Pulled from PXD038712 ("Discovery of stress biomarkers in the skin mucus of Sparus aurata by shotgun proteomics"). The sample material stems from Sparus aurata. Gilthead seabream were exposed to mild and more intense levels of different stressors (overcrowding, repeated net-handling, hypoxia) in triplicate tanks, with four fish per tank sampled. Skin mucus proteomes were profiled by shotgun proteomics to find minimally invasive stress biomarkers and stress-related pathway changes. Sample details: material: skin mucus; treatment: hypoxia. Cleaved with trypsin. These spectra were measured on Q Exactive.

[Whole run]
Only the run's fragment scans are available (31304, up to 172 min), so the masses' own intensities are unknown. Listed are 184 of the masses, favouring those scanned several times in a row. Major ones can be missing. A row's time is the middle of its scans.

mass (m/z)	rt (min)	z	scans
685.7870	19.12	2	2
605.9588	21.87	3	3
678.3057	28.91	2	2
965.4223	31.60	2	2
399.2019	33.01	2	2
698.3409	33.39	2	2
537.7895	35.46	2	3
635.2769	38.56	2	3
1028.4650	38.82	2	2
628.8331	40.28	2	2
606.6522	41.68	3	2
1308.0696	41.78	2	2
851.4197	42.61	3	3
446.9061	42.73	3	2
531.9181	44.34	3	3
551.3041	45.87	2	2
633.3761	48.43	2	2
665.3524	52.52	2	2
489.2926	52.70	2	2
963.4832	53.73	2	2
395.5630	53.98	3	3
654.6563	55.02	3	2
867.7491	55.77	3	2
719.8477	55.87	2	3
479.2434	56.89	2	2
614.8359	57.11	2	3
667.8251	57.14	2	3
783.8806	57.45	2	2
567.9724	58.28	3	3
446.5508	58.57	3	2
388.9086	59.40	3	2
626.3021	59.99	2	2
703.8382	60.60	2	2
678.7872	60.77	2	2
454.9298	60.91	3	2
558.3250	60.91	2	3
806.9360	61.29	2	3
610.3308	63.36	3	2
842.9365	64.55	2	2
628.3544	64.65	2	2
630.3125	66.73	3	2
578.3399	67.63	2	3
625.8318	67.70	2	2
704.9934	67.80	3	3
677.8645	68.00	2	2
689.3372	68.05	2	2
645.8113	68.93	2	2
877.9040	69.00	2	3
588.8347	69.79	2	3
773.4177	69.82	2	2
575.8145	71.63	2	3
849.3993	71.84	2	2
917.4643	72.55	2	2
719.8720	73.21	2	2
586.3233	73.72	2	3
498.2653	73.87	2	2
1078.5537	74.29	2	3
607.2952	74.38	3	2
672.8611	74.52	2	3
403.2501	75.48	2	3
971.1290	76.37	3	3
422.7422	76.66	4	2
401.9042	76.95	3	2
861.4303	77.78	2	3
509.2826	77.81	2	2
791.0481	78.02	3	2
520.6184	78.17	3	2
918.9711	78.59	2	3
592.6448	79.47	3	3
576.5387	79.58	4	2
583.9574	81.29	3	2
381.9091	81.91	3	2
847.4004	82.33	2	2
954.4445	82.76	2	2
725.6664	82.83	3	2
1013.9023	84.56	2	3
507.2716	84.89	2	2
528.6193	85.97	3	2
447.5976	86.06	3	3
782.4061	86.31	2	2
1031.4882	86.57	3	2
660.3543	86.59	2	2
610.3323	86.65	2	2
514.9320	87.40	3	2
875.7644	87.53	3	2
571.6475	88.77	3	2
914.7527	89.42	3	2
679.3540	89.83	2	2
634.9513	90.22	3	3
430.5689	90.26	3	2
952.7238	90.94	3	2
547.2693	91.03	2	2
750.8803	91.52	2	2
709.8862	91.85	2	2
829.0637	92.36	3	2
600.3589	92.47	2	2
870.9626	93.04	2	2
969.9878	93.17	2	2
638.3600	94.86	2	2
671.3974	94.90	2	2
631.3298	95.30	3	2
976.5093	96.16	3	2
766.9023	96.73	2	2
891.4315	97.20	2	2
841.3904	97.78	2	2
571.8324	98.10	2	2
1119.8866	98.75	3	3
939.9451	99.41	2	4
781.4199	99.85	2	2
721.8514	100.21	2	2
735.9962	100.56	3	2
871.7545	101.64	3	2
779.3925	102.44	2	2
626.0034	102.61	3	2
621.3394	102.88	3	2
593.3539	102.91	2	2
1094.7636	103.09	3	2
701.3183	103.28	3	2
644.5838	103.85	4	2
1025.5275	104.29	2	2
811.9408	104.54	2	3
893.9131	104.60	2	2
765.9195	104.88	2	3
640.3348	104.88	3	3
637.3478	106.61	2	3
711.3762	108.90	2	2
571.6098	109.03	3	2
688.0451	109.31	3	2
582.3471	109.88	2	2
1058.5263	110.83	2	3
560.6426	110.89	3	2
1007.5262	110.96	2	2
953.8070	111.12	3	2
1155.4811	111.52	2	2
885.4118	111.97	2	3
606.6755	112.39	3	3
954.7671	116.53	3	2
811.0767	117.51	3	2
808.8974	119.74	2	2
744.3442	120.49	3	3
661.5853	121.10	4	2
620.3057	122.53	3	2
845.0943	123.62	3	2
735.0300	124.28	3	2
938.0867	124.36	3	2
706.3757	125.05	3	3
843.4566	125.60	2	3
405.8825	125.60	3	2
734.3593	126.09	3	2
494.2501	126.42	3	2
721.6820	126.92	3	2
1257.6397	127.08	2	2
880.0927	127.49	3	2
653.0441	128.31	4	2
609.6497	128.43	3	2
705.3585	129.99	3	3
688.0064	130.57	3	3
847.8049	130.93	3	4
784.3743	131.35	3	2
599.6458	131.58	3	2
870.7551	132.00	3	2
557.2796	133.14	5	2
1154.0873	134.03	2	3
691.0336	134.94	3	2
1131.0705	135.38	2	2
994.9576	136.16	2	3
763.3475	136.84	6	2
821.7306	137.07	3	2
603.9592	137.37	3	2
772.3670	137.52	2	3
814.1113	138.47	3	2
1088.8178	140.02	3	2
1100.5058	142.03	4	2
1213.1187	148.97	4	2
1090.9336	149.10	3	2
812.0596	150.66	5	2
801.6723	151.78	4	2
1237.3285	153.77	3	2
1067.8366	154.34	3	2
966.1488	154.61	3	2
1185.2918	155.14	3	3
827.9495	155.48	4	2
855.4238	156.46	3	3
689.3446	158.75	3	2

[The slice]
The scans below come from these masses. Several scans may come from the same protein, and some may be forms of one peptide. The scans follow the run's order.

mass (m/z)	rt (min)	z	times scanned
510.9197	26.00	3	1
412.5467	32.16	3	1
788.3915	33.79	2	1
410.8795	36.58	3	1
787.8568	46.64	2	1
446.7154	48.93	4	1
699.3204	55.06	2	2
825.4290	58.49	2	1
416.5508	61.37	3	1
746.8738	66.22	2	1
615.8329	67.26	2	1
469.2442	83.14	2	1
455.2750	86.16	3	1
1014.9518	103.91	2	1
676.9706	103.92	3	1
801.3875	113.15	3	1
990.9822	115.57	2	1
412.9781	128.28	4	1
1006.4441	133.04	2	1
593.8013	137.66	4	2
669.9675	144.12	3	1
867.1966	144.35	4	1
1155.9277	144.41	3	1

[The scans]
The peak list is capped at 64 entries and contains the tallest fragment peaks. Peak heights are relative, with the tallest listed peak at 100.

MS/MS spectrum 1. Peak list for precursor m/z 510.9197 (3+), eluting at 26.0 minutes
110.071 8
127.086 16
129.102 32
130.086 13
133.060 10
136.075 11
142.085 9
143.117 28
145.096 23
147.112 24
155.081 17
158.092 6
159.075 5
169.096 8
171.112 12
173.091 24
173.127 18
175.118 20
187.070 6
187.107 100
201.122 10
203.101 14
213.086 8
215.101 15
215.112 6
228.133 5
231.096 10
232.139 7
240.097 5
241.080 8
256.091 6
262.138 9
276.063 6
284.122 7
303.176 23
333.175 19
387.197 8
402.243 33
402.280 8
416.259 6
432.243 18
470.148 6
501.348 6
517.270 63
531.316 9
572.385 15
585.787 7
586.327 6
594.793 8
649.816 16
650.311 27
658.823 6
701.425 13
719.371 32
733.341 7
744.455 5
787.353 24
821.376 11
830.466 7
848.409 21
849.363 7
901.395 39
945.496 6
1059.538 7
Fragment matches: 175.118 is y(1) +R, 232.139 is y(2) +G, 303.176 is y(3) +A, 402.243 is y(4) +V, 517.270 is y(5) +D, 231.096 is b(2) +TE, 387.197 is b(3) +R, 787.353 is b(7), 901.395 is b(8) +N, 650.311 is b(12)++, 158.092 is y(1)-NH3, 215.112 is y(2)-NH3, 213.086 is b(2)-H2O, 203.101 is a(2), 228.133 is internal VAG
Peptide: TERPTSDNIDVAGR
Est. probability: 0.99
Source protein: Phosphofurin acidic cluster sorting protein 1-like (zmp:0000000755, A0A671VKM5)
Further peaks fit a co-eluting peptide: DVQENDEEAVRVK/3 at m/z 510.92, with 147.112 is y(1), 215.101 is b(2), 402.280 is y(3), 501.348 is y(4), 572.385 is y(5), 701.425 is y(6), 830.466 is y(7), 945.496 is y(8), 1059.538 is y(9)

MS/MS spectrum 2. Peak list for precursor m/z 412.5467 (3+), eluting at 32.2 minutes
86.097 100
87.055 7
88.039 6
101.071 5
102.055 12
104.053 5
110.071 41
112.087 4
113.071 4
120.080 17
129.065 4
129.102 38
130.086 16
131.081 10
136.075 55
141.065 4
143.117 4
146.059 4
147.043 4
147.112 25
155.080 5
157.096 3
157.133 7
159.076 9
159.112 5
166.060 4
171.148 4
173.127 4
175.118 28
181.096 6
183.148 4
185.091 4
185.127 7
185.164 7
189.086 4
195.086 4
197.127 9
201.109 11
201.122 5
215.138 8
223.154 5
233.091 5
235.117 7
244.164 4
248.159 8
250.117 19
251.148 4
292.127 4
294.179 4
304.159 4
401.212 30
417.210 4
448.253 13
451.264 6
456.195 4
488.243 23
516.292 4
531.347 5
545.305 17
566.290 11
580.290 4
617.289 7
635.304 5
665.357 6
Fragment matches: 175.118 is y(1) +R, 304.159 is y(2) +E, 401.212 is y(3) +P, 201.109 is y(3)++, 488.243 is y(4) +S, 635.304 is b(5), 617.289 is b(5)-H2O, 86.097 is imm L/I, 102.055 is imm E, 112.087 is imm R-NH3, 120.080 is imm F
Peptide: KFEETLSPER
Est. probability: 0.99
Source protein: NACHT domain-containing protein (A0A671UJG1)

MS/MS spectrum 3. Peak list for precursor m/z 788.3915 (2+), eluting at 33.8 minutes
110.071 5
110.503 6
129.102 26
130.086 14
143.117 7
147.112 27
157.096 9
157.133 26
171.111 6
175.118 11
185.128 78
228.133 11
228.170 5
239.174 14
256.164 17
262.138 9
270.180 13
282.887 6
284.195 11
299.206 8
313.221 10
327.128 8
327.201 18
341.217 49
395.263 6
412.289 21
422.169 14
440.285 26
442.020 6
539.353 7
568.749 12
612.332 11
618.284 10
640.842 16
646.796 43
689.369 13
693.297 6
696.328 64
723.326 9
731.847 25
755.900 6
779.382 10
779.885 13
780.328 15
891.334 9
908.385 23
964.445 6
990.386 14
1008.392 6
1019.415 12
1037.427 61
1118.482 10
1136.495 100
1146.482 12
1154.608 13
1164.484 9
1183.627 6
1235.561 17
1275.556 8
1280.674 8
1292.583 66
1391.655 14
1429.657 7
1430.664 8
Fragment matches: 147.112 is y(1) +K, 262.138 is y(2) +D, 422.169 is y(3) +C[+57.0215], 693.297 is y(5) +RD, 780.328 is y(6) +S, 908.385 is y(7) +Q, 1037.427 is y(8) +E, 1136.495 is y(9) +V, 568.749 is y(9)++, 1235.561 is y(10) +V, 618.284 is y(10)++, 1292.583 is y(11) +G, 646.796 is y(11)++, 1391.655 is y(12) +V, 696.328 is y(12)++, 731.847 is y(13)++ +A, 185.128 is b(2) +LA, 284.195 is b(3) +V, 341.217 is b(4) +G, 440.285 is b(5) +V, 539.353 is b(6) +V, 1154.608 is b(11), 1429.657 is b(13) +C[+57.0215]D, 129.102 is y(1)-H2O, 130.086 is y(1)-NH3, 1019.415 is y(8)-H2O, 1118.482 is y(9)-H2O, 1275.556 is y(11)-NH3, 157.133 is a(2), 313.221 is a(4), 412.289 is a(5), 779.382 is p-H2O++, 143.117 is internal AV-CO, 157.096 is internal VG, 171.111 is internal AV, 228.133 is internal AVG, 256.164 is internal VGV, 327.201 is internal AVGV, 779.885 is p-H2O++ iso1, 1430.664 is b(13) iso1
Peptide: LAVGVVEQSRDC[+57.0215]DK
Est. probability: 0.99
Source protein: Bryoporin-like (LOC115574957, A0A671XS76)

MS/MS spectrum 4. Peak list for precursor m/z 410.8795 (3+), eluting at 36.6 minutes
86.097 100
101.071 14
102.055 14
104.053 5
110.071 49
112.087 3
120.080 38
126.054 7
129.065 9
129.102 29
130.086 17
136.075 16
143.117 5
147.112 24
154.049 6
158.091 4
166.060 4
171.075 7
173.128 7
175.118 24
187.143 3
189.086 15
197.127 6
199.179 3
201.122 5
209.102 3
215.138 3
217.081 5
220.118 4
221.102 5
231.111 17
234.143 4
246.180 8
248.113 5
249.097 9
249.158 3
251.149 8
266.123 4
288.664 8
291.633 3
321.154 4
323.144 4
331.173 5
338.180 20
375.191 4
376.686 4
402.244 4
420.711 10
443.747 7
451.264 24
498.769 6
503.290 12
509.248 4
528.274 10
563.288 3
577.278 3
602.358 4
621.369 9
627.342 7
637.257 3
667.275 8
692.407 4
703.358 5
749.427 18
Fragment matches: 175.118 is y(1) +R, 338.180 is y(2) +Y, 451.264 is y(3) +L, 621.369 is y(5) +GL, 692.407 is y(6) +A, 749.427 is y(7) +G, 443.747 is y(8)++ +H, 217.081 is b(2) +SE, 667.275 is b(7), 158.091 is y(1)-NH3, 321.154 is y(2)-NH3, 563.288 is y(10)-H2O++, 189.086 is a(2), 129.065 is internal GA, 266.123 is internal QH, 323.144 is internal QHG, 86.097 is imm L/I, 101.071 is imm Q, 102.055 is imm E, 110.071 is imm H, 112.087 is imm R-NH3, 136.075 is imm Y
Peptide: SEQHGAGLLYR
Est. probability: 0.99
Source protein: Bryoporin-like (LOC115574957, A0A671XS76)
Further peaks fit a co-eluting peptide: LREEVVTNIR/3 at m/z 410.24, with 402.244 is y(3), 503.290 is y(4), 528.274 is b(4), 602.358 is y(5), 627.342 is b(5)

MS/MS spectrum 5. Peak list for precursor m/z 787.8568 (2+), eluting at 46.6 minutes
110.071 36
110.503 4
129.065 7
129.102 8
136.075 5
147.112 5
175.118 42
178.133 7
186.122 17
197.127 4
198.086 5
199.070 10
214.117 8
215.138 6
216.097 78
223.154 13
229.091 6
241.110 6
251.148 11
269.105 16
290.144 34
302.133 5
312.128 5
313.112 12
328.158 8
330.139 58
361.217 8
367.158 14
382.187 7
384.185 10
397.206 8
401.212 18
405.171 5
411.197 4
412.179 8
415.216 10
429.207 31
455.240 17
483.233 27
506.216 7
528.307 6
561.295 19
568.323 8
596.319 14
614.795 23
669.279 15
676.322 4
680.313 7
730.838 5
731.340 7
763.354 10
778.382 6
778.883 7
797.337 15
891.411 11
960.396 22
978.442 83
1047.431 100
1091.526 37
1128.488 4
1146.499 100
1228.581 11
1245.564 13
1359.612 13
Fragment matches: 175.118 is y(1) +R, 290.144 is y(2) +D, 405.171 is y(3) +D, 506.216 is y(4) +T, 669.279 is y(5) +Y, 797.337 is y(6) +Q, 960.396 is y(7) +Y, 1047.431 is y(8) +S, 1146.499 is y(9) +V, 1245.564 is y(10) +V, 1359.612 is y(11) +N, 680.313 is y(11)++, 216.097 is b(2) +TN, 330.139 is b(3) +N, 429.207 is b(4) +V, 1128.488 is y(9)-H2O, 198.086 is b(2)-H2O, 199.070 is b(2)-NH3, 312.128 is b(3)-H2O, 313.112 is b(3)-NH3, 411.197 is b(4)-H2O, 412.179 is b(4)-NH3, 401.212 is a(4), 186.122 is internal NV-CO, 214.117 is internal NV, 229.091 is internal NN, 328.158 is internal NNV, 136.075 is imm Y
Peptide: TNNVVSYQYTDDR
Est. probability: 0.99
Source protein: a variant or close relative of C-C motif chemokine (LOC115573652, A0A671X5H0)

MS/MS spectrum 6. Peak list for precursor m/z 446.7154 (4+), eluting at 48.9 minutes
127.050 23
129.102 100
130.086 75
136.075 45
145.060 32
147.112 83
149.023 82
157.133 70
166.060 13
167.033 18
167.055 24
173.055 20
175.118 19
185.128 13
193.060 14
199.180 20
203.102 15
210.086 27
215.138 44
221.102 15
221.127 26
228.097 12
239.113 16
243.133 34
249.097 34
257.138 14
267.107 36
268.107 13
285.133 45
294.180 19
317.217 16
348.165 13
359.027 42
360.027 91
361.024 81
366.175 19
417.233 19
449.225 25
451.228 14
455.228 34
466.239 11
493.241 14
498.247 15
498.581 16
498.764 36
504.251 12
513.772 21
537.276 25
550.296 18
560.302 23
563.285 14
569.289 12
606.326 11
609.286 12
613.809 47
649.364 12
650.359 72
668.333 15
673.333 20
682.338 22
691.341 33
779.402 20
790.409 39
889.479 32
Fragment matches: 147.112 is y(1) +K, 294.180 is y(2) +F, 417.233 is y(7)++, 498.764 is y(8)++ +Y, 563.285 is y(9)++ +E, 613.809 is y(10)++ +T, 682.338 is y(11)++ +H, 455.228 is y(11)+++, 504.251 is y(12)+++ +F, 173.055 is b(2) +DG, 129.102 is y(1)-H2O, 130.086 is y(1)-NH3, 673.333 is y(11)-H2O++, 145.060 is a(2), 136.075 is imm Y
Peptide: DGTFHTEYNRPATFK
Est. probability: 0.99
Source protein: Protein disulfide-isomerase A5 (PDIA5, A0A671XHK1)
Further peaks fit a co-eluting peptide: AIEHVVMNEGLK/3 at m/z 447.24, with 185.128 is b(2), 317.217 is y(3), 451.228 is b(4), 550.296 is b(5), 560.302 is y(5), 649.364 is b(6), 691.341 is y(6), 790.409 is y(7), 889.479 is y(8)

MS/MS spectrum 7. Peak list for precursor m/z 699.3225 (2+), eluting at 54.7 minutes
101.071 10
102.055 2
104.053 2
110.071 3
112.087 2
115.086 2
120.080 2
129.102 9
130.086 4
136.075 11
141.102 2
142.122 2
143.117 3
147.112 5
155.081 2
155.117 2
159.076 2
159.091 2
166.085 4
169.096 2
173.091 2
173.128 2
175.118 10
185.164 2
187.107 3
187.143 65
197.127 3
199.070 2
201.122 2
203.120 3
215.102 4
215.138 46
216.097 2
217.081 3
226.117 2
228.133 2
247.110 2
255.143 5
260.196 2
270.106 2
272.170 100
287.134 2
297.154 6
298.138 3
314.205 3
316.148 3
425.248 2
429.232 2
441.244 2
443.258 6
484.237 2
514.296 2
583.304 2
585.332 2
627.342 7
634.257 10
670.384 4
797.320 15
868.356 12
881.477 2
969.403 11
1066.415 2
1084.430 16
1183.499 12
Fragment matches: 175.118 is y(1) +R, 272.170 is y(2) +P, 634.257 is y(5) +SC[+57.0215]D, 797.320 is y(6) +Y, 868.356 is y(7) +A, 969.403 is y(8) +T, 1084.430 is y(9) +D, 1183.499 is y(10) +V, 215.138 is b(2) +TL, 314.205 is b(3) +V, 429.232 is b(4) +D, 255.143 is y(2)-NH3, 1066.415 is y(9)-H2O, 197.127 is b(2)-H2O, 583.304 is b(6)-H2O, 187.143 is a(2), 155.081 is internal TA-H2O, 173.091 is internal TA, 187.107 is internal VD-CO, 199.070 is internal DT-H2O, 215.102 is internal VD, 217.081 is internal DT, 298.138 is internal VDT-H2O, 316.148 is internal VDT, 112.087 is imm R-NH3, 136.075 is imm Y
Peptide: TLVDTAYSC[+57.0215]DPR
Est. probability: 0.99
Source protein: DnaJ homolog subfamily C member 2 (DNAJC2, A0A671YCL6)

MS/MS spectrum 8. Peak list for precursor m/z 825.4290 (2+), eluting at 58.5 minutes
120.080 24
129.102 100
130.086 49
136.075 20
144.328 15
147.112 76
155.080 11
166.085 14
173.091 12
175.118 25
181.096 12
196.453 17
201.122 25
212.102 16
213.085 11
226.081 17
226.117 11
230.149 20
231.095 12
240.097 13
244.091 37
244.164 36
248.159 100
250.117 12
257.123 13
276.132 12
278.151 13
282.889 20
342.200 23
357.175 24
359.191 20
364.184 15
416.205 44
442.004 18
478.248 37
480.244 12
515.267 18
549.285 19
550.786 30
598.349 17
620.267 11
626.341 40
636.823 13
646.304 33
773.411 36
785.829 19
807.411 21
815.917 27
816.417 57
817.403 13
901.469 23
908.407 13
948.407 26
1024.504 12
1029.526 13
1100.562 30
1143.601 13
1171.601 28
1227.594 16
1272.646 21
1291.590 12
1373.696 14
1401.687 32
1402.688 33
Fragment matches: 147.112 is y(1) +K, 248.159 is y(2) +T, 478.248 is y(4) +TE, 549.285 is y(5) +A, 416.205 is b(3) +RMQ, 626.341 is b(5) +PI, 773.411 is b(6) +F, 901.469 is b(7) +Q, 1029.526 is b(8) +Q, 515.267 is b(8)++, 1100.562 is b(9) +A, 550.786 is b(9)++, 1171.601 is b(10) +A, 1272.646 is b(11) +T, 636.823 is b(11)++, 1401.687 is b(12) +E, 129.102 is y(1)-H2O, 130.086 is y(1)-NH3, 230.149 is y(2)-H2O, 359.191 is y(3)-H2O, 598.349 is a(5), 1143.601 is a(10), 1373.696 is a(12), 815.917 is p-H2O++, 816.417 is p-NH3++, 155.080 is internal AT-H2O, 173.091 is internal AT, 213.085 is internal TE-H2O, 226.117 is internal QP, 231.095 is internal TE, 257.123 is internal QQ, 276.132 is internal FQ, 120.080 is imm F, 1402.688 is b(12) iso1
Peptide: RMQPIFQQAATETK with an M+1 precursor
Est. probability: 0.99
Source protein: Protein disulfide-isomerase A5 (PDIA5, A0A671XHK1)

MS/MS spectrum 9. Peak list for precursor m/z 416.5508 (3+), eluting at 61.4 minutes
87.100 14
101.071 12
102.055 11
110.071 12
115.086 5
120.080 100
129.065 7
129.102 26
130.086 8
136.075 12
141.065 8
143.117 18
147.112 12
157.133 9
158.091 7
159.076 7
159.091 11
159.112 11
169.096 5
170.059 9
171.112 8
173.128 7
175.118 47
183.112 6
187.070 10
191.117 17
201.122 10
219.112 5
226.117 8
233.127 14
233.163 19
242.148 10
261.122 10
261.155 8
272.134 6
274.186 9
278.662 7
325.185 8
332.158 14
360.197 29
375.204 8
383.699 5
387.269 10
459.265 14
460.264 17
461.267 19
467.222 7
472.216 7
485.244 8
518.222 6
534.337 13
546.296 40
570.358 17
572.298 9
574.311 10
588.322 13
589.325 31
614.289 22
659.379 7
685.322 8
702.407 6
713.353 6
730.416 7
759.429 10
Fragment matches: 175.118 is y(1) +R, 360.197 is y(3) +AN, 459.265 is y(4) +V, 546.296 is y(5) +S, 659.379 is y(6) +L, 730.416 is y(7) +A, 187.070 is b(2) +AD, 518.222 is b(5) +APY, 158.091 is y(1)-NH3, 272.134 is y(2)-NH3, 159.076 is a(2), 332.158 is internal APY, 136.075 is imm Y
Peptide: ADAPYALSVANR
Est. probability: 0.99
Source protein: Serpin B6 (LOC115569725, A0A671Z396)

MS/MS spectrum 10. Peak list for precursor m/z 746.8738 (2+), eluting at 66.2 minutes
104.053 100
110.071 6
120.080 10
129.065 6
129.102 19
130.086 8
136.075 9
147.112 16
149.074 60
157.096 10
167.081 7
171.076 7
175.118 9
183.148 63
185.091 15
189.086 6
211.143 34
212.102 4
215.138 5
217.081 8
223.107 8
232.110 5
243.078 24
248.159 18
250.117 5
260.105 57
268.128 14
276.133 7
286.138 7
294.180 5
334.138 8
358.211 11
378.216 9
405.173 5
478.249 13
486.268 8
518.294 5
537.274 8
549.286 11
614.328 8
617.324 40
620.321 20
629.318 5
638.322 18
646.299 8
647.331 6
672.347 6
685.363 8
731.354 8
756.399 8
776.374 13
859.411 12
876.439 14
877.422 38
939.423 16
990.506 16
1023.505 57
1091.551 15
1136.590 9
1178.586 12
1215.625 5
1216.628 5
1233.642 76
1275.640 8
Fragment matches: 147.112 is y(1) +K, 248.159 is y(2) +T, 478.249 is y(4) +TE, 549.286 is y(5) +A, 620.321 is y(6) +A, 876.439 is y(8) +QQ, 1023.505 is y(9) +F, 1136.590 is y(10) +I, 1233.642 is y(11) +P, 617.324 is y(11)++, 260.105 is b(2) +MQ, 129.102 is y(1)-H2O, 130.086 is y(1)-NH3, 731.354 is y(7)-NH3, 859.411 is y(8)-NH3, 1215.625 is y(11)-H2O, 672.347 is y(12)-H2O++, 243.078 is b(2)-NH3, 232.110 is a(2), 183.148 is internal PI-CO, 211.143 is internal PI, 276.133 is internal FQ, 358.211 is internal PIF, 486.268 is internal QPIF, 614.328 is internal PIFQQ, 685.363 is internal PIFQQA, 104.053 is imm M, 120.080 is imm F, 1216.628 is y(11)-H2O iso1
Peptide: MQPIFQQAATETK
Est. probability: 0.99
Source protein: Protein disulfide-isomerase A5 (PDIA5, A0A671XHK1)

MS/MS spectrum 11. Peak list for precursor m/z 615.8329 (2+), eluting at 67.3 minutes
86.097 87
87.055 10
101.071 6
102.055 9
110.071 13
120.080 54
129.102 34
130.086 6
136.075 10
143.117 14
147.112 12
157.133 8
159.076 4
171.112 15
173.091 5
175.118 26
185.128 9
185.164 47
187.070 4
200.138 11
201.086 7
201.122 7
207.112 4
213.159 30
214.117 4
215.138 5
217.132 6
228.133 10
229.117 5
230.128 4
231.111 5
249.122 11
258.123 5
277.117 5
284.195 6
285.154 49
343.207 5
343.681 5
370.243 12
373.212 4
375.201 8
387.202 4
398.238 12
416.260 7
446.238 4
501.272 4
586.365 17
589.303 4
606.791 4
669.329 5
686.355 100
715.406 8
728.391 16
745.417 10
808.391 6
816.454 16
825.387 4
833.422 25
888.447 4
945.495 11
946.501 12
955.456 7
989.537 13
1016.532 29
Fragment matches: 175.118 is y(1) +R, 589.303 is y(6), 686.355 is y(7) +P, 343.681 is y(7)++, 833.422 is y(8) +F, 946.501 is y(9) +L, 171.112 is b(2) +AV, 285.154 is b(3) +N, 398.238 is b(4) +L, 669.329 is y(7)-NH3, 143.117 is a(2), 370.243 is a(4), 159.076 is internal GT, 200.138 is internal NL-CO, 214.117 is internal VN, 228.133 is internal NL, 375.201 is internal NLF, 86.097 is imm L/I, 87.055 is imm N, 120.080 is imm F
Peptide: AVNLFPAGTNAR
Est. probability: 0.99
Source protein: DnaJ homolog subfamily C member 2 (DNAJC2, A0A671YCL6)
Further peaks fit a co-eluting peptide: VLAETEGILQR/2 at m/z 614.85, with 213.159 is b(2), 284.195 is b(3), 416.260 is y(3), 586.365 is y(5), 715.406 is y(6), 816.454 is y(7), 945.495 is y(8), 1016.532 is y(9)

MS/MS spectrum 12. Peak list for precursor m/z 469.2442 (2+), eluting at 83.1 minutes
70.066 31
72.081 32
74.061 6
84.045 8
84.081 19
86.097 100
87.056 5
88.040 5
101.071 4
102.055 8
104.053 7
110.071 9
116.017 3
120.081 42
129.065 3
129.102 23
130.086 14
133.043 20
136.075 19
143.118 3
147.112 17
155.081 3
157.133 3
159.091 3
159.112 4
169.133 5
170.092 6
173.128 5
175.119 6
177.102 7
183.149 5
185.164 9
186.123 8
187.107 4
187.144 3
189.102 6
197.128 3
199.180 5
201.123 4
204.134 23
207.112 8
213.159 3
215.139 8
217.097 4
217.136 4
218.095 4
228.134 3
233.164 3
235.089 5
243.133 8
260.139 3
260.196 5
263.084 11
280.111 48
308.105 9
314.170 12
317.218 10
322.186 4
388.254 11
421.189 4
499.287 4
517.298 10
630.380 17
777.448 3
Fragment matches: 147.112 is y(1) +K, 204.134 is y(2) +G, 317.218 is y(3) +L, 388.254 is y(4) +A, 517.298 is y(5) +E, 630.380 is y(6) +L, 777.448 is y(7) +F, 308.105 is b(2) +C[+57.0215]F, 421.189 is b(3) +L, 129.102 is y(1)-H2O, 130.086 is y(1)-NH3, 186.123 is y(2)-H2O, 187.107 is y(2)-NH3, 499.287 is y(5)-H2O, 133.043 is a(1), 280.111 is a(2), 215.139 is internal LE-CO, 243.133 is internal LE, 314.170 is internal LEA, 84.045 is imm E-H2O, 84.081 is imm K-NH3, 86.097 is imm L/I, 102.055 is imm E, 120.081 is imm F
Peptide: C[+57.0215]FLEALGK
Est. probability: 0.99
Source protein: 5'-nucleotidase, cytosolic IB b (LOC115574610, A0A671Y2P5)

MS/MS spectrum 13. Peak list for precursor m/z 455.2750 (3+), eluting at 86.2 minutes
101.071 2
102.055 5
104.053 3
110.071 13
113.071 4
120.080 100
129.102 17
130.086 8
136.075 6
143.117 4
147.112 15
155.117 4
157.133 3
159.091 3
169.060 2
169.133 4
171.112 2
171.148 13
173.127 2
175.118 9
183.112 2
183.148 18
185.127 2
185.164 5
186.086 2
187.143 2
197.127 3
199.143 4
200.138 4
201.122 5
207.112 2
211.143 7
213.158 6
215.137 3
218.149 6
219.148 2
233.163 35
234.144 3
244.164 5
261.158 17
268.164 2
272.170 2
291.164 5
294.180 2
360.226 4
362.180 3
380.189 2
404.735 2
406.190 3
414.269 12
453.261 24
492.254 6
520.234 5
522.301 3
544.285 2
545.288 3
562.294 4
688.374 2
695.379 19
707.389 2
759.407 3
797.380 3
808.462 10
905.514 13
Fragment matches: 147.112 is y(1) +K, 218.149 is y(2) +A, 414.269 is y(4) +PV, 695.379 is y(7) +GSH, 808.462 is y(8) +L, 404.735 is y(8)++, 905.514 is y(9) +P, 453.261 is y(9)++, 261.158 is b(2) +FL, 360.226 is b(3) +V, 129.102 is y(1)-H2O, 130.086 is y(1)-NH3, 200.138 is y(2)-H2O, 201.122 is y(2)-NH3, 233.163 is a(2), 143.117 is internal LG-CO, 169.133 is internal VP-CO, 171.112 is internal LG, 171.148 is internal VV-CO, 183.148 is internal PL-CO, 185.164 is internal LV-CO, 197.127 is internal VP, 199.143 is internal VV, 211.143 is internal PL, 213.158 is internal LV, 268.164 is internal PLG, 492.254 is internal PLGSH, 110.071 is imm H, 120.080 is imm F
Peptide: FLVVPLGSHPVAK
Est. probability: 0.99
Source protein: a variant or close relative of Phosphofurin acidic cluster sorting protein 1-like (zmp:0000000755, A0A671VKM5)

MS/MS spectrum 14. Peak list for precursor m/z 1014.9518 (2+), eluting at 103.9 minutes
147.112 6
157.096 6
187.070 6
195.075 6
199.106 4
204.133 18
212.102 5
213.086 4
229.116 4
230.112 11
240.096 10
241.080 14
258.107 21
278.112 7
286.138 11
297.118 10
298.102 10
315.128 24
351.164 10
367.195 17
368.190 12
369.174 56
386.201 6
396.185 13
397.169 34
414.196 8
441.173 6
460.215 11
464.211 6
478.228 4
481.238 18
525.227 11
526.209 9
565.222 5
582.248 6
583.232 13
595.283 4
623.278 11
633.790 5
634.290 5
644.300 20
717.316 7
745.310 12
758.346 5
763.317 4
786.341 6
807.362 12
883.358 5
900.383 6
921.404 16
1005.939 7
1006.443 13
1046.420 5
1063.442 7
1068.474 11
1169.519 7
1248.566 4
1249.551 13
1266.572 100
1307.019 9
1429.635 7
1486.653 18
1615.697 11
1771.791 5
Fragment matches: 147.112 is y(1) +K, 204.133 is y(2) +G, 367.195 is y(3) +Y, 481.238 is y(4) +N, 644.300 is y(5) +Y, 807.362 is y(6) +Y, 921.404 is y(7) +N, 1068.474 is y(8) +F, 1169.519 is y(9) +T, 1266.572 is y(10) +P, 633.790 is y(10)++, 1429.635 is y(11) +Y, 1486.653 is y(12) +G, 1615.697 is y(13) +E, 1771.791 is y(15) +GV, 258.107 is b(2) +QE, 315.128 is b(3) +G, 414.196 is b(4) +V, 763.317 is b(7) +EGY, 464.211 is y(4)-NH3, 1248.566 is y(10)-H2O, 1249.551 is y(10)-NH3, 240.096 is b(2)-H2O, 241.080 is b(2)-NH3, 297.118 is b(3)-H2O, 298.102 is b(3)-NH3, 396.185 is b(4)-H2O, 397.169 is b(4)-NH3, 525.227 is b(5)-H2O, 526.209 is b(5)-NH3, 582.248 is b(6)-H2O, 583.232 is b(6)-NH3, 745.310 is b(7)-H2O, 230.112 is a(2), 386.201 is a(4), 1005.939 is p-H2O++, 157.096 is internal GV, 187.070 is internal EG, 199.106 is internal PT, 229.116 is internal VE, 278.112 is internal NY, 286.138 is internal EGV, 441.173 is internal NYY, 460.215 is internal PTFN, 623.278 is internal PTFNY, 786.341 is internal PTFNYY, 634.290 is y(10)++ iso1, 1006.443 is p-H2O++ iso1
Peptide: QEGVEGYPTFNYYNYGK
Est. probability: 0.99
Source protein: Protein disulfide-isomerase A5 (PDIA5, A0A671XHK1)

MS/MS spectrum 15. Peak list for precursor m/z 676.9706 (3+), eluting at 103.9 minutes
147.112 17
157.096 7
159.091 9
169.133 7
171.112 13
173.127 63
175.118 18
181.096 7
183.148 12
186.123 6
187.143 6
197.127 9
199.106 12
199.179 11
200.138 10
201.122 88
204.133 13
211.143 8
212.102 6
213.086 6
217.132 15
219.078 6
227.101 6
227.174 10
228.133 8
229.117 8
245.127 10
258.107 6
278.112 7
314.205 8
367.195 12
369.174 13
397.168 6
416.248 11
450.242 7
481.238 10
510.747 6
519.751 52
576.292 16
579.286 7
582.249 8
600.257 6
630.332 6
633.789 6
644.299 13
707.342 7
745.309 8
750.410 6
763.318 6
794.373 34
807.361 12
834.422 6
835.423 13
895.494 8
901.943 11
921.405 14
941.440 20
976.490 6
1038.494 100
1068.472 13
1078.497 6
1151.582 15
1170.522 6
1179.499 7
The same neutral mass as scan 14, in a different charge state and at about the same time. Recurring here: that scan's y(2), y(3), y(4), y(5), y(6), y(7), y(8) and y(10)++.
Fragment matches: 147.112 is y(1) +K, 204.133 is y(2) +G, 367.195 is y(3) +Y, 481.238 is y(4) +N, 644.299 is y(5) +Y, 807.361 is y(6) +Y, 921.405 is y(7) +N, 1068.472 is y(8) +F, 633.789 is y(10)++ +PT, 258.107 is b(2) +QE, 600.257 is b(6), 763.318 is b(7) +Y, 186.123 is y(2)-H2O, 397.168 is b(4)-NH3, 582.249 is b(6)-H2O, 745.309 is b(7)-H2O
Peptide: QEGVEGYPTFNYYNYGK
Est. probability: 0.99
Source protein: Protein disulfide-isomerase A5 (PDIA5, A0A671XHK1)
Further peaks fit a co-eluting peptide: TVLPFSQEFQR/2 at m/z 676.36, with 175.118 is y(1), 201.122 is b(2), 314.205 is b(3), 450.242 is y(3), 579.286 is y(4), 707.342 is y(5), 794.373 is y(6), 941.440 is y(7), 1038.494 is y(8), 1151.582 is y(9)

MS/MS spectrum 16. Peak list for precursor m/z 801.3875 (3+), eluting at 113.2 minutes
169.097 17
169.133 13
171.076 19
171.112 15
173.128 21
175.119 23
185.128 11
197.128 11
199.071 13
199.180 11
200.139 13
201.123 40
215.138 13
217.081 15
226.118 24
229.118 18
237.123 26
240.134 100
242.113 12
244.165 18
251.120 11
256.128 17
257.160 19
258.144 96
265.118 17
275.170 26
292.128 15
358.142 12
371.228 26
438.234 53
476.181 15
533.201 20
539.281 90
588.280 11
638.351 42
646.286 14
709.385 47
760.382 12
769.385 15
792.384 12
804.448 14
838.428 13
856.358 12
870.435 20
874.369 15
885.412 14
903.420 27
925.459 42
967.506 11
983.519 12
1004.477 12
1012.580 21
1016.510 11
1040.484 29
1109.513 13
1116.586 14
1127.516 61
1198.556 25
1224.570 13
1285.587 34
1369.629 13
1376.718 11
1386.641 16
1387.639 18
Fragment matches: 275.170 is y(2) +QK, 438.234 is y(3) +Y, 539.281 is y(4) +T, 638.351 is y(5) +V, 709.385 is y(6) +A, 838.428 is y(7) +E, 925.459 is y(8) +S, 1040.484 is y(9) +D, 1127.516 is y(10) +S, 1198.556 is y(11) +A, 1285.587 is y(12) +S, 1386.641 is y(13) +T, 258.144 is b(3) +GSL, 371.228 is b(4) +L, 588.280 is b(6) +GC[+57.0215], 903.420 is b(9) +SID, 1016.510 is b(10) +I, 257.160 is y(2)-H2O, 1109.513 is y(10)-H2O, 240.134 is b(3)-H2O, 885.412 is b(9)-H2O, 171.112 is internal LG, 173.128 is internal SL-CO, 197.128 is internal IT-H2O, 199.071 is internal SE-H2O, 201.123 is internal SL, 215.138 is internal IT, 217.081 is internal SE, 229.118 is internal ID, 237.123 is internal TY-CO, 265.118 is internal TY, 292.128 is internal YQ, 476.181 is internal C[+57.0215]SID, 1387.639 is y(13) iso1
Peptide: GSLLGC[+57.0215]SIDITSASDSEAVTYQK
Est. probability: 0.99
Source protein: Calpain-2 catalytic subunit (LOC115597147, A0A671YMV5)

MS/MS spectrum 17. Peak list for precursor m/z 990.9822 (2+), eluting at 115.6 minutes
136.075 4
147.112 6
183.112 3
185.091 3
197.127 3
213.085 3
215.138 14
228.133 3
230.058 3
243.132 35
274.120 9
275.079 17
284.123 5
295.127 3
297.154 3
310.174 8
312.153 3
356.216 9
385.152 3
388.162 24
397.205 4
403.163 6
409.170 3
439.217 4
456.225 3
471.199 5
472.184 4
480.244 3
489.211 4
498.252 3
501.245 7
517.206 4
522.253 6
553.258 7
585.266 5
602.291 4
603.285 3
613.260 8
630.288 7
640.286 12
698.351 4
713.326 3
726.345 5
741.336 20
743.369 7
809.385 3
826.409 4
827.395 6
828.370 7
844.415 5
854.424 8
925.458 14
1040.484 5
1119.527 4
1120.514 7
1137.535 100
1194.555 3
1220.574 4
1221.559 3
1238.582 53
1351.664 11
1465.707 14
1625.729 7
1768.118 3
Fragment matches: 147.112 is y(1) +K, 310.174 is y(2) +Y, 439.217 is y(3) +E, 553.258 is y(4) +N, 640.286 is y(5) +S, 741.336 is y(6) +T, 854.424 is y(7) +L, 925.458 is y(8) +A, 1040.484 is y(9) +D, 1137.535 is y(10) +P, 1238.582 is y(11) +T, 1351.664 is y(12) +L, 1465.707 is y(13) +N, 1625.729 is y(14) +C[+57.0215], 243.132 is b(2) +LE, 356.216 is b(3) +I, 630.288 is b(5) +C[+57.0215]N, 743.369 is b(6) +L, 844.415 is b(7) +T, 1119.527 is y(10)-H2O, 1120.514 is y(10)-NH3, 1220.574 is y(11)-H2O, 1221.559 is y(11)-NH3, 613.260 is b(5)-NH3, 726.345 is b(6)-NH3, 826.409 is b(7)-H2O, 827.395 is b(7)-NH3, 215.138 is a(2), 602.291 is a(5), 185.091 is internal PD-CO, 213.085 is internal PD, 228.133 is internal NL, 274.120 is internal IC[+57.0215], 275.079 is internal C[+57.0215]N, 284.123 is internal PDA, 385.152 is internal EIC[+57.0215]-H2O, 388.162 is internal IC[+57.0215]N, 397.205 is internal PDAL, 403.163 is internal EIC[+57.0215], 489.211 is internal C[+57.0215]NLT, 498.252 is internal PDALT, 501.245 is internal IC[+57.0215]NL, 517.206 is internal EIC[+57.0215]N, 136.075 is imm Y
Peptide: LEIC[+57.0215]NLTPDALTSNEYK
Est. probability: 0.99
Source protein: Calpain-2 catalytic subunit (LOC115597147, A0A671YMV5)

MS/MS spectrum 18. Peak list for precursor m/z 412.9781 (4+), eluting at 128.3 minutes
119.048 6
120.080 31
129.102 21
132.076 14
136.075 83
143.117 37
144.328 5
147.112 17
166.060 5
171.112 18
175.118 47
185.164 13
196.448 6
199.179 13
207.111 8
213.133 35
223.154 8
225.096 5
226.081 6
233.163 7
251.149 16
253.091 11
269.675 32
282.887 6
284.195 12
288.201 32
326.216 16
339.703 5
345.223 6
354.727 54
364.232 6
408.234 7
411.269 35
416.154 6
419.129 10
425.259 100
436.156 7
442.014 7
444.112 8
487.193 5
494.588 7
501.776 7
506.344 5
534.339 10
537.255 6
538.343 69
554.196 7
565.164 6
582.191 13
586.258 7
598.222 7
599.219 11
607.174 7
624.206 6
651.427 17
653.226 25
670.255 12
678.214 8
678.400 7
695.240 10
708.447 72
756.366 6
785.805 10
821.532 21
Fragment matches: 175.118 is y(1) +R, 288.201 is y(2) +L, 425.259 is y(3) +H, 213.133 is y(3)++, 538.343 is y(4) +I, 269.675 is y(4)++, 651.427 is y(5) +L, 326.216 is y(5)++, 708.447 is y(6) +G, 354.727 is y(6)++, 821.532 is y(7) +L, 411.269 is y(7)++, 408.234 is y(3)-NH3, 225.096 is b(2)-H2O, 226.081 is b(2)-NH3, 143.117 is internal AV-CO, 171.112 is internal AV, 223.154 is internal IH-CO, 251.149 is internal IH, 253.091 is internal DH, 284.195 is internal AVL, 364.232 is internal LIH, 416.154 is internal DHY, 487.193 is internal DHYA, 136.075 is imm Y
Peptide: NQDHYAVLGLIHLR
Est. probability: 0.99
Source protein: DnaJ homolog subfamily C member 2 (DNAJC2, A0A671YCL6)

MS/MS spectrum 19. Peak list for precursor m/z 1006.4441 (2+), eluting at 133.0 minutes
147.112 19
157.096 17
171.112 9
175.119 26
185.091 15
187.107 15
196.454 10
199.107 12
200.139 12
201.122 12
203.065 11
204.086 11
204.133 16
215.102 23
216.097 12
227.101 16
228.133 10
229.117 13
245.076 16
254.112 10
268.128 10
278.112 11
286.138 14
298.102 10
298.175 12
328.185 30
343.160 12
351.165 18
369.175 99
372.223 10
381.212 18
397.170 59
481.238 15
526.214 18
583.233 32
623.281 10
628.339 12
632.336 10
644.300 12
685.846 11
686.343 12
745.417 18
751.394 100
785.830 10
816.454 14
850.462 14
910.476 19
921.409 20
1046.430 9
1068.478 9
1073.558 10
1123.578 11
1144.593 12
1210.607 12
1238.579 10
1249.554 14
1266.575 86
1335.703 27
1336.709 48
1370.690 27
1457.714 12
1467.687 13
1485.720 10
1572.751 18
Relative to scan 14, the neutral mass is about 17.02 Da lighter. Shared peaks include that scan's y(1), y(2), y(4), y(5), y(7), y(8) and y(10). Moved by the same mass: that scan's b(4) to 397.170.
Fragment matches: 147.112 is y(1) +K, 204.133 is y(2) +G, 481.238 is y(4) +NY, 644.300 is y(5) +Y, 921.409 is y(7) +NY, 1068.478 is y(8) +F, 1266.575 is y(10) +PT, 298.102 is b(3) +[-17.0265]-QEG, 397.170 is b(4) +V, 526.214 is b(5) +E, 583.233 is b(6) +G, 187.107 is y(2)-NH3, 1249.554 is y(10)-NH3, 369.175 is a(4), 268.128 is internal EGV-H2O, 286.138 is internal EGV, 343.160 is internal GVEG, 623.281 is internal PTFNY
Peptide: [-17.0265]-QEGVEGYPTFNYYNYGK
Est. probability: 0.99
Source protein: Protein disulfide-isomerase A5 (PDIA5, A0A671XHK1)
Further peaks fit a co-eluting peptide: DVILSSSTSC[+57.0215]LVPSSVFSK/2 at m/z 1007.02, with 215.102 is b(2), 328.185 is b(3), 381.212 is y(3), 751.394 is y(7), 850.462 is y(8), 1123.578 is y(10), 1210.607 is y(11), 1485.720 is y(14), 1572.751 is y(15)

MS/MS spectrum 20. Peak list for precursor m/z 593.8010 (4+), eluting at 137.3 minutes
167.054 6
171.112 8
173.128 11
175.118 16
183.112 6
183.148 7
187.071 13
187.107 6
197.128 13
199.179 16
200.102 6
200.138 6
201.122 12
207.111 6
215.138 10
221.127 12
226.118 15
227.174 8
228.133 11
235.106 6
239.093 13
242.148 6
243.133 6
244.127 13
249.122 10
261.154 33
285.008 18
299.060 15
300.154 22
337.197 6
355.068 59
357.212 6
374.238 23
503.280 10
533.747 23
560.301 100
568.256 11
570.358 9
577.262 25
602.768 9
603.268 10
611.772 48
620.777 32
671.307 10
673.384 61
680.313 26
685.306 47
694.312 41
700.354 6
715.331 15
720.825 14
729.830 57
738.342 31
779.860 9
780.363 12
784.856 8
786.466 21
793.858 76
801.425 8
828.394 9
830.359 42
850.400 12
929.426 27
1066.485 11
Fragment matches: 261.154 is y(2) +NK, 374.238 is y(3) +L, 503.280 is y(4) +E, 560.301 is y(5) +G, 673.384 is y(6) +L, 337.197 is y(6)++, 786.466 is y(7) +L, 715.331 is b(6), 830.359 is b(7) +D, 929.426 is b(8) +V, 1066.485 is b(9) +H, 533.747 is b(9)++, 577.262 is b(10)++ +S, 620.777 is b(11)++ +S, 694.312 is b(12)++ +F, 729.830 is b(13)++ +A, 793.858 is b(14)++ +Q, 850.400 is b(15)++ +L, 244.127 is y(2)-NH3, 357.212 is y(3)-NH3, 568.256 is b(10)-H2O++, 611.772 is b(11)-H2O++, 685.306 is b(12)-H2O++, 720.825 is b(13)-H2O++, 784.856 is b(14)-H2O++, 171.112 is internal LG, 187.071 is internal GE, 199.179 is internal LL-CO, 200.102 is internal AQ, 200.138 is internal VQ-CO, 207.111 is internal SF-CO, 215.138 is internal EL-CO, 227.174 is internal LL, 228.133 is internal VQ, 235.106 is internal SF, 242.148 is internal QL, 243.133 is internal EL, 300.154 is internal LGE
Peptide: TRDVQDDVHSSFAQLLGELNK
Est. probability: 0.99
Source protein: Serpin B6 (LOC115569725, A0A671Z396)

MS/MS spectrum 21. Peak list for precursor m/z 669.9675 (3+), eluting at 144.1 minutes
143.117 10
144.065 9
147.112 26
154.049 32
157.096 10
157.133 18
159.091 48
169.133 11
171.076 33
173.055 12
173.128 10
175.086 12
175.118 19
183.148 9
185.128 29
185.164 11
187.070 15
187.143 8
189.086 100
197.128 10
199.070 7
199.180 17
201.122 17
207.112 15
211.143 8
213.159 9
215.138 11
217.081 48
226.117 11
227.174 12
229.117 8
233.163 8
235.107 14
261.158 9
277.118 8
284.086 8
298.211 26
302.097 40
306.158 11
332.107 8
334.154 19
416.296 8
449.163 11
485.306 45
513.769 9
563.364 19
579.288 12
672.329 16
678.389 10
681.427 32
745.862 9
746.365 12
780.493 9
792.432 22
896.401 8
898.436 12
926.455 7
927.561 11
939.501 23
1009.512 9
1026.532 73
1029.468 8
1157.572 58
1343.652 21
Fragment matches: 147.112 is y(1) +K, 416.296 is y(3) +LR, 563.364 is y(4) +F, 678.389 is y(5) +D, 792.432 is y(6) +N, 939.501 is y(7) +F, 1026.532 is y(8) +S, 513.769 is y(8)++, 1157.572 is y(9) +M, 579.288 is y(9)++, 1343.652 is y(10) +W, 672.329 is y(10)++, 745.862 is y(11)++ +F, 896.401 is y(14)++ +DGE, 217.081 is b(2) +SE, 332.107 is b(3) +D, 1009.512 is y(8)-NH3, 199.070 is b(2)-H2O, 189.086 is a(2), 173.055 is internal DG, 187.070 is internal GE, 207.112 is internal SF-CO, 233.163 is internal FL-CO, 235.107 is internal SF, 261.158 is internal FL, 277.118 is internal EF, 284.086 is internal EDG-H2O, 302.097 is internal EDG, 306.158 is internal FW-CO, 334.154 is internal FW, 449.163 is internal DGEF, 159.091 is imm W, 746.365 is y(11)++ iso1
Peptide: SEDGEFWMSFNDFLRK
Est. probability: 0.99
Source protein: Calpain-2 catalytic subunit (LOC115597147, A0A671YMV5)

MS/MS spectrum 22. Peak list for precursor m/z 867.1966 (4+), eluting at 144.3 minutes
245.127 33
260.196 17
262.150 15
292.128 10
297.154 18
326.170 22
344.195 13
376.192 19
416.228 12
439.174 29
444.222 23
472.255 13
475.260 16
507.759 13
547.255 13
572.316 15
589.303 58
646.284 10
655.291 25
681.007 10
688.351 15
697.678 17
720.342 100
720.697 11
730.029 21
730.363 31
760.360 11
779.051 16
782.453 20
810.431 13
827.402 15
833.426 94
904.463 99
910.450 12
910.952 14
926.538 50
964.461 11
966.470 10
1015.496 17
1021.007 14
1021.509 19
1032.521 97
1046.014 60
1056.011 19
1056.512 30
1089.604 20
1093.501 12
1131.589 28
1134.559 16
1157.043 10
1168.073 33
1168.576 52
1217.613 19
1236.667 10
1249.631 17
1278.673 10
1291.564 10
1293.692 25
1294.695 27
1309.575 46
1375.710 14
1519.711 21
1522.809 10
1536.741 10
Fragment matches: 262.150 is y(2) +SR, 376.192 is y(3) +N, 475.260 is y(4) +V, 589.303 is y(5) +N, 720.342 is y(6) +M, 833.426 is y(7) +L, 904.463 is y(8) +A, 1032.521 is y(9) +Q, 1131.589 is y(10) +V, 1375.710 is y(12) +PF, 827.402 is b(7), 964.461 is b(8) +H, 1093.501 is b(9) +E, 547.255 is b(9)++, 1309.575 is b(11) +SE, 655.291 is b(11)++, 1519.711 is b(13) +PL, 760.360 is b(13)++, 1046.014 is b(19)++, 697.678 is b(19)+++, 730.029 is b(20)+++ +P, 1168.073 is b(21)++ +F, 779.051 is b(21)+++, 1217.613 is b(22)++ +V, 444.222 is y(8)-NH3++, 1015.496 is y(9)-NH3, 507.759 is y(9)-H2O++, 245.127 is b(2)-H2O, 1291.564 is b(11)-H2O, 646.284 is b(11)-H2O++, 297.154 is internal PGAA, 344.195 is internal PFV, 472.255 is internal PFVQ, 730.363 is b(20)+++ iso1, 1168.576 is b(21)++ iso1
Peptide: YVAHQVEHESEPLKPGAAFPFVQALMNVNSR
Est. probability: 0.90
Source protein: 5'-nucleotidase, cytosolic IB b (LOC115574610, A0A671Y2P5)

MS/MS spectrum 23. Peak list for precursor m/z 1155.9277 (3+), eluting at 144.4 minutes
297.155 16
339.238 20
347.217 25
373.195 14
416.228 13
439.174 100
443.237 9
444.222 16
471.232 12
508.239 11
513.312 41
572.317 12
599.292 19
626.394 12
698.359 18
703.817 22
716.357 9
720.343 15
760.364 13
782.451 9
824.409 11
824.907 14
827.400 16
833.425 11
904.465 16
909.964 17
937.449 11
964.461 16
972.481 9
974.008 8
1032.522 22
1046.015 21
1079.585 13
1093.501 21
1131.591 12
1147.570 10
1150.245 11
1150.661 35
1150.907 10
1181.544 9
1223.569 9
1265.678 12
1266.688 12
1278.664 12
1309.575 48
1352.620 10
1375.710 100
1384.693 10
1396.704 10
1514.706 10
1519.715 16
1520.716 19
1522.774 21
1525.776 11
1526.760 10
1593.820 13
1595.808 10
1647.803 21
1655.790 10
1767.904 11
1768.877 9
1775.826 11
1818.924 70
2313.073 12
Same neutral mass as scan 22, in a different charge state and at about the same time. The peaks in common include that scan's b(13)++, b(19)++, y(6), y(7), y(8), y(9), y(10) and y(12).
Fragment matches: 720.343 is y(6), 833.425 is y(7) +L, 904.465 is y(8) +A, 1032.522 is y(9) +Q, 1131.591 is y(10) +V, 1278.664 is y(11) +F, 1375.710 is y(12) +P, 1522.774 is y(13) +F, 1593.820 is y(14) +A, 1818.924 is y(17) +PGA, 909.964 is y(17)++, 974.008 is y(18)++ +K, 1384.693 is y(25)++, 471.232 is b(4), 599.292 is b(5) +Q, 698.359 is b(6) +V, 827.400 is b(7) +E, 964.461 is b(8) +H, 1093.501 is b(9) +E, 1309.575 is b(11) +SE, 703.817 is b(12)++ +P, 1519.715 is b(13) +L, 760.364 is b(13)++, 1647.803 is b(14) +K, 824.409 is b(14)++, 972.481 is b(18)++, 1046.015 is b(19)++ +F, 444.222 is y(8)-NH3++, 443.237 is a(4), 1150.245 is p-NH3+++, 297.155 is internal PGAA, 339.238 is internal PLK, 824.907 is b(14)++ iso1, 1520.716 is b(13) iso1
Peptide: YVAHQVEHESEPLKPGAAFPFVQALMNVNSR
Est. probability: 0.90
Source protein: 5'-nucleotidase, cytosolic IB b (LOC115574610, A0A671Y2P5)

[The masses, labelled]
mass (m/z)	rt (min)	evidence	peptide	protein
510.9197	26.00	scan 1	TERPTSDNIDVAGR	Phosphofurin acidic cluster sorting protein 1-like (A0A671VKM5)
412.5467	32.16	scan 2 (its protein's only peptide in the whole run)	KFEETLSPER	NACHT domain-containing protein (A0A671UJG1) (rests on one peptide)
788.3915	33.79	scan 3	LAVGVVEQSRDC[+57.0215]DK	Bryoporin-like (A0A671XS76)
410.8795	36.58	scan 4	SEQHGAGLLYR	Bryoporin-like (A0A671XS76)
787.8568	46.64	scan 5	TNNVVSYQYTDDR	a variant or close relative of C-C motif chemokine (A0A671X5H0)
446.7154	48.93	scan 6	DGTFHTEYNRPATFK	PDIA5
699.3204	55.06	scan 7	TLVDTAYSC[+57.0215]DPR	DNAJC2
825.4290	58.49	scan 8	RMQPIFQQAATETK with an M+1 precursor	PDIA5
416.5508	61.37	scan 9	ADAPYALSVANR	Serpin B6 (A0A671Z396)
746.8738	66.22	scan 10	MQPIFQQAATETK	PDIA5
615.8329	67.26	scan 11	AVNLFPAGTNAR	DNAJC2
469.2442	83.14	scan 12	C[+57.0215]FLEALGK	5'-nucleotidase, cytosolic IB b (A0A671Y2P5)
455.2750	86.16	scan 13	FLVVPLGSHPVAK	a variant or close relative of Phosphofurin acidic cluster sorting protein 1-like (A0A671VKM5)
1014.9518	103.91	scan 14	QEGVEGYPTFNYYNYGK	PDIA5
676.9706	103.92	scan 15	QEGVEGYPTFNYYNYGK	PDIA5
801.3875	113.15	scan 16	GSLLGC[+57.0215]SIDITSASDSEAVTYQK	Calpain-2 catalytic subunit (A0A671YMV5)
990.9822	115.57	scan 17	LEIC[+57.0215]NLTPDALTSNEYK	Calpain-2 catalytic subunit (A0A671YMV5)
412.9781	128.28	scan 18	NQDHYAVLGLIHLR	DNAJC2
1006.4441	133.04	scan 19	[-17.0265]-QEGVEGYPTFNYYNYGK	PDIA5
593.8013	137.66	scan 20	TRDVQDDVHSSFAQLLGELNK	Serpin B6 (A0A671Z396)
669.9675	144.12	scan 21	SEDGEFWMSFNDFLRK	Calpain-2 catalytic subunit (A0A671YMV5)
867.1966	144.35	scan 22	YVAHQVEHESEPLKPGAAFPFVQALMNVNSR	5'-nucleotidase, cytosolic IB b (A0A671Y2P5)
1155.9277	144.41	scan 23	YVAHQVEHESEPLKPGAAFPFVQALMNVNSR	5'-nucleotidase, cytosolic IB b (A0A671Y2P5)

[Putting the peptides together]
- Scans 1 and 13: 2 peptides of Phosphofurin acidic cluster sorting protein 1-like (zmp:0000000755, A0A671VKM5) or of its close relatives.
- Scans 3 and 4: 2 peptides of Bryoporin-like (LOC115574957, A0A671XS76). These scans cover residues 108-121 and 139-149 of its 177 residues.
- Scans 6, 8, 10, 14, 15 and 19: 4 peptides of Protein disulfide-isomerase A5 (PDIA5, A0A671XHK1). These scans cover residues 148-162, 220-233 and 501-517 of its 553 residues.
- Scans 7, 11 and 18: 3 peptides of DnaJ homolog subfamily C member 2 (DNAJC2, A0A671YCL6). These scans cover residues 83-96, 265-276 and 497-508 of its 660 residues.
- Scans 9 and 20: 2 peptides of Serpin B6 (LOC115569725, A0A671Z396). These scans cover residues 104-136 of its 425 residues.
- Scans 12, 22 and 23: 2 peptides of 5'-nucleotidase, cytosolic IB b (LOC115574610, A0A671Y2P5). These scans cover residues 108-138 and 281-288 of its 397 residues.
- Scans 16, 17 and 21: 3 peptides of Calpain-2 catalytic subunit (LOC115597147, A0A671YMV5). These scans cover residues 235-257, 319-334 and 338-354 of its 700 residues.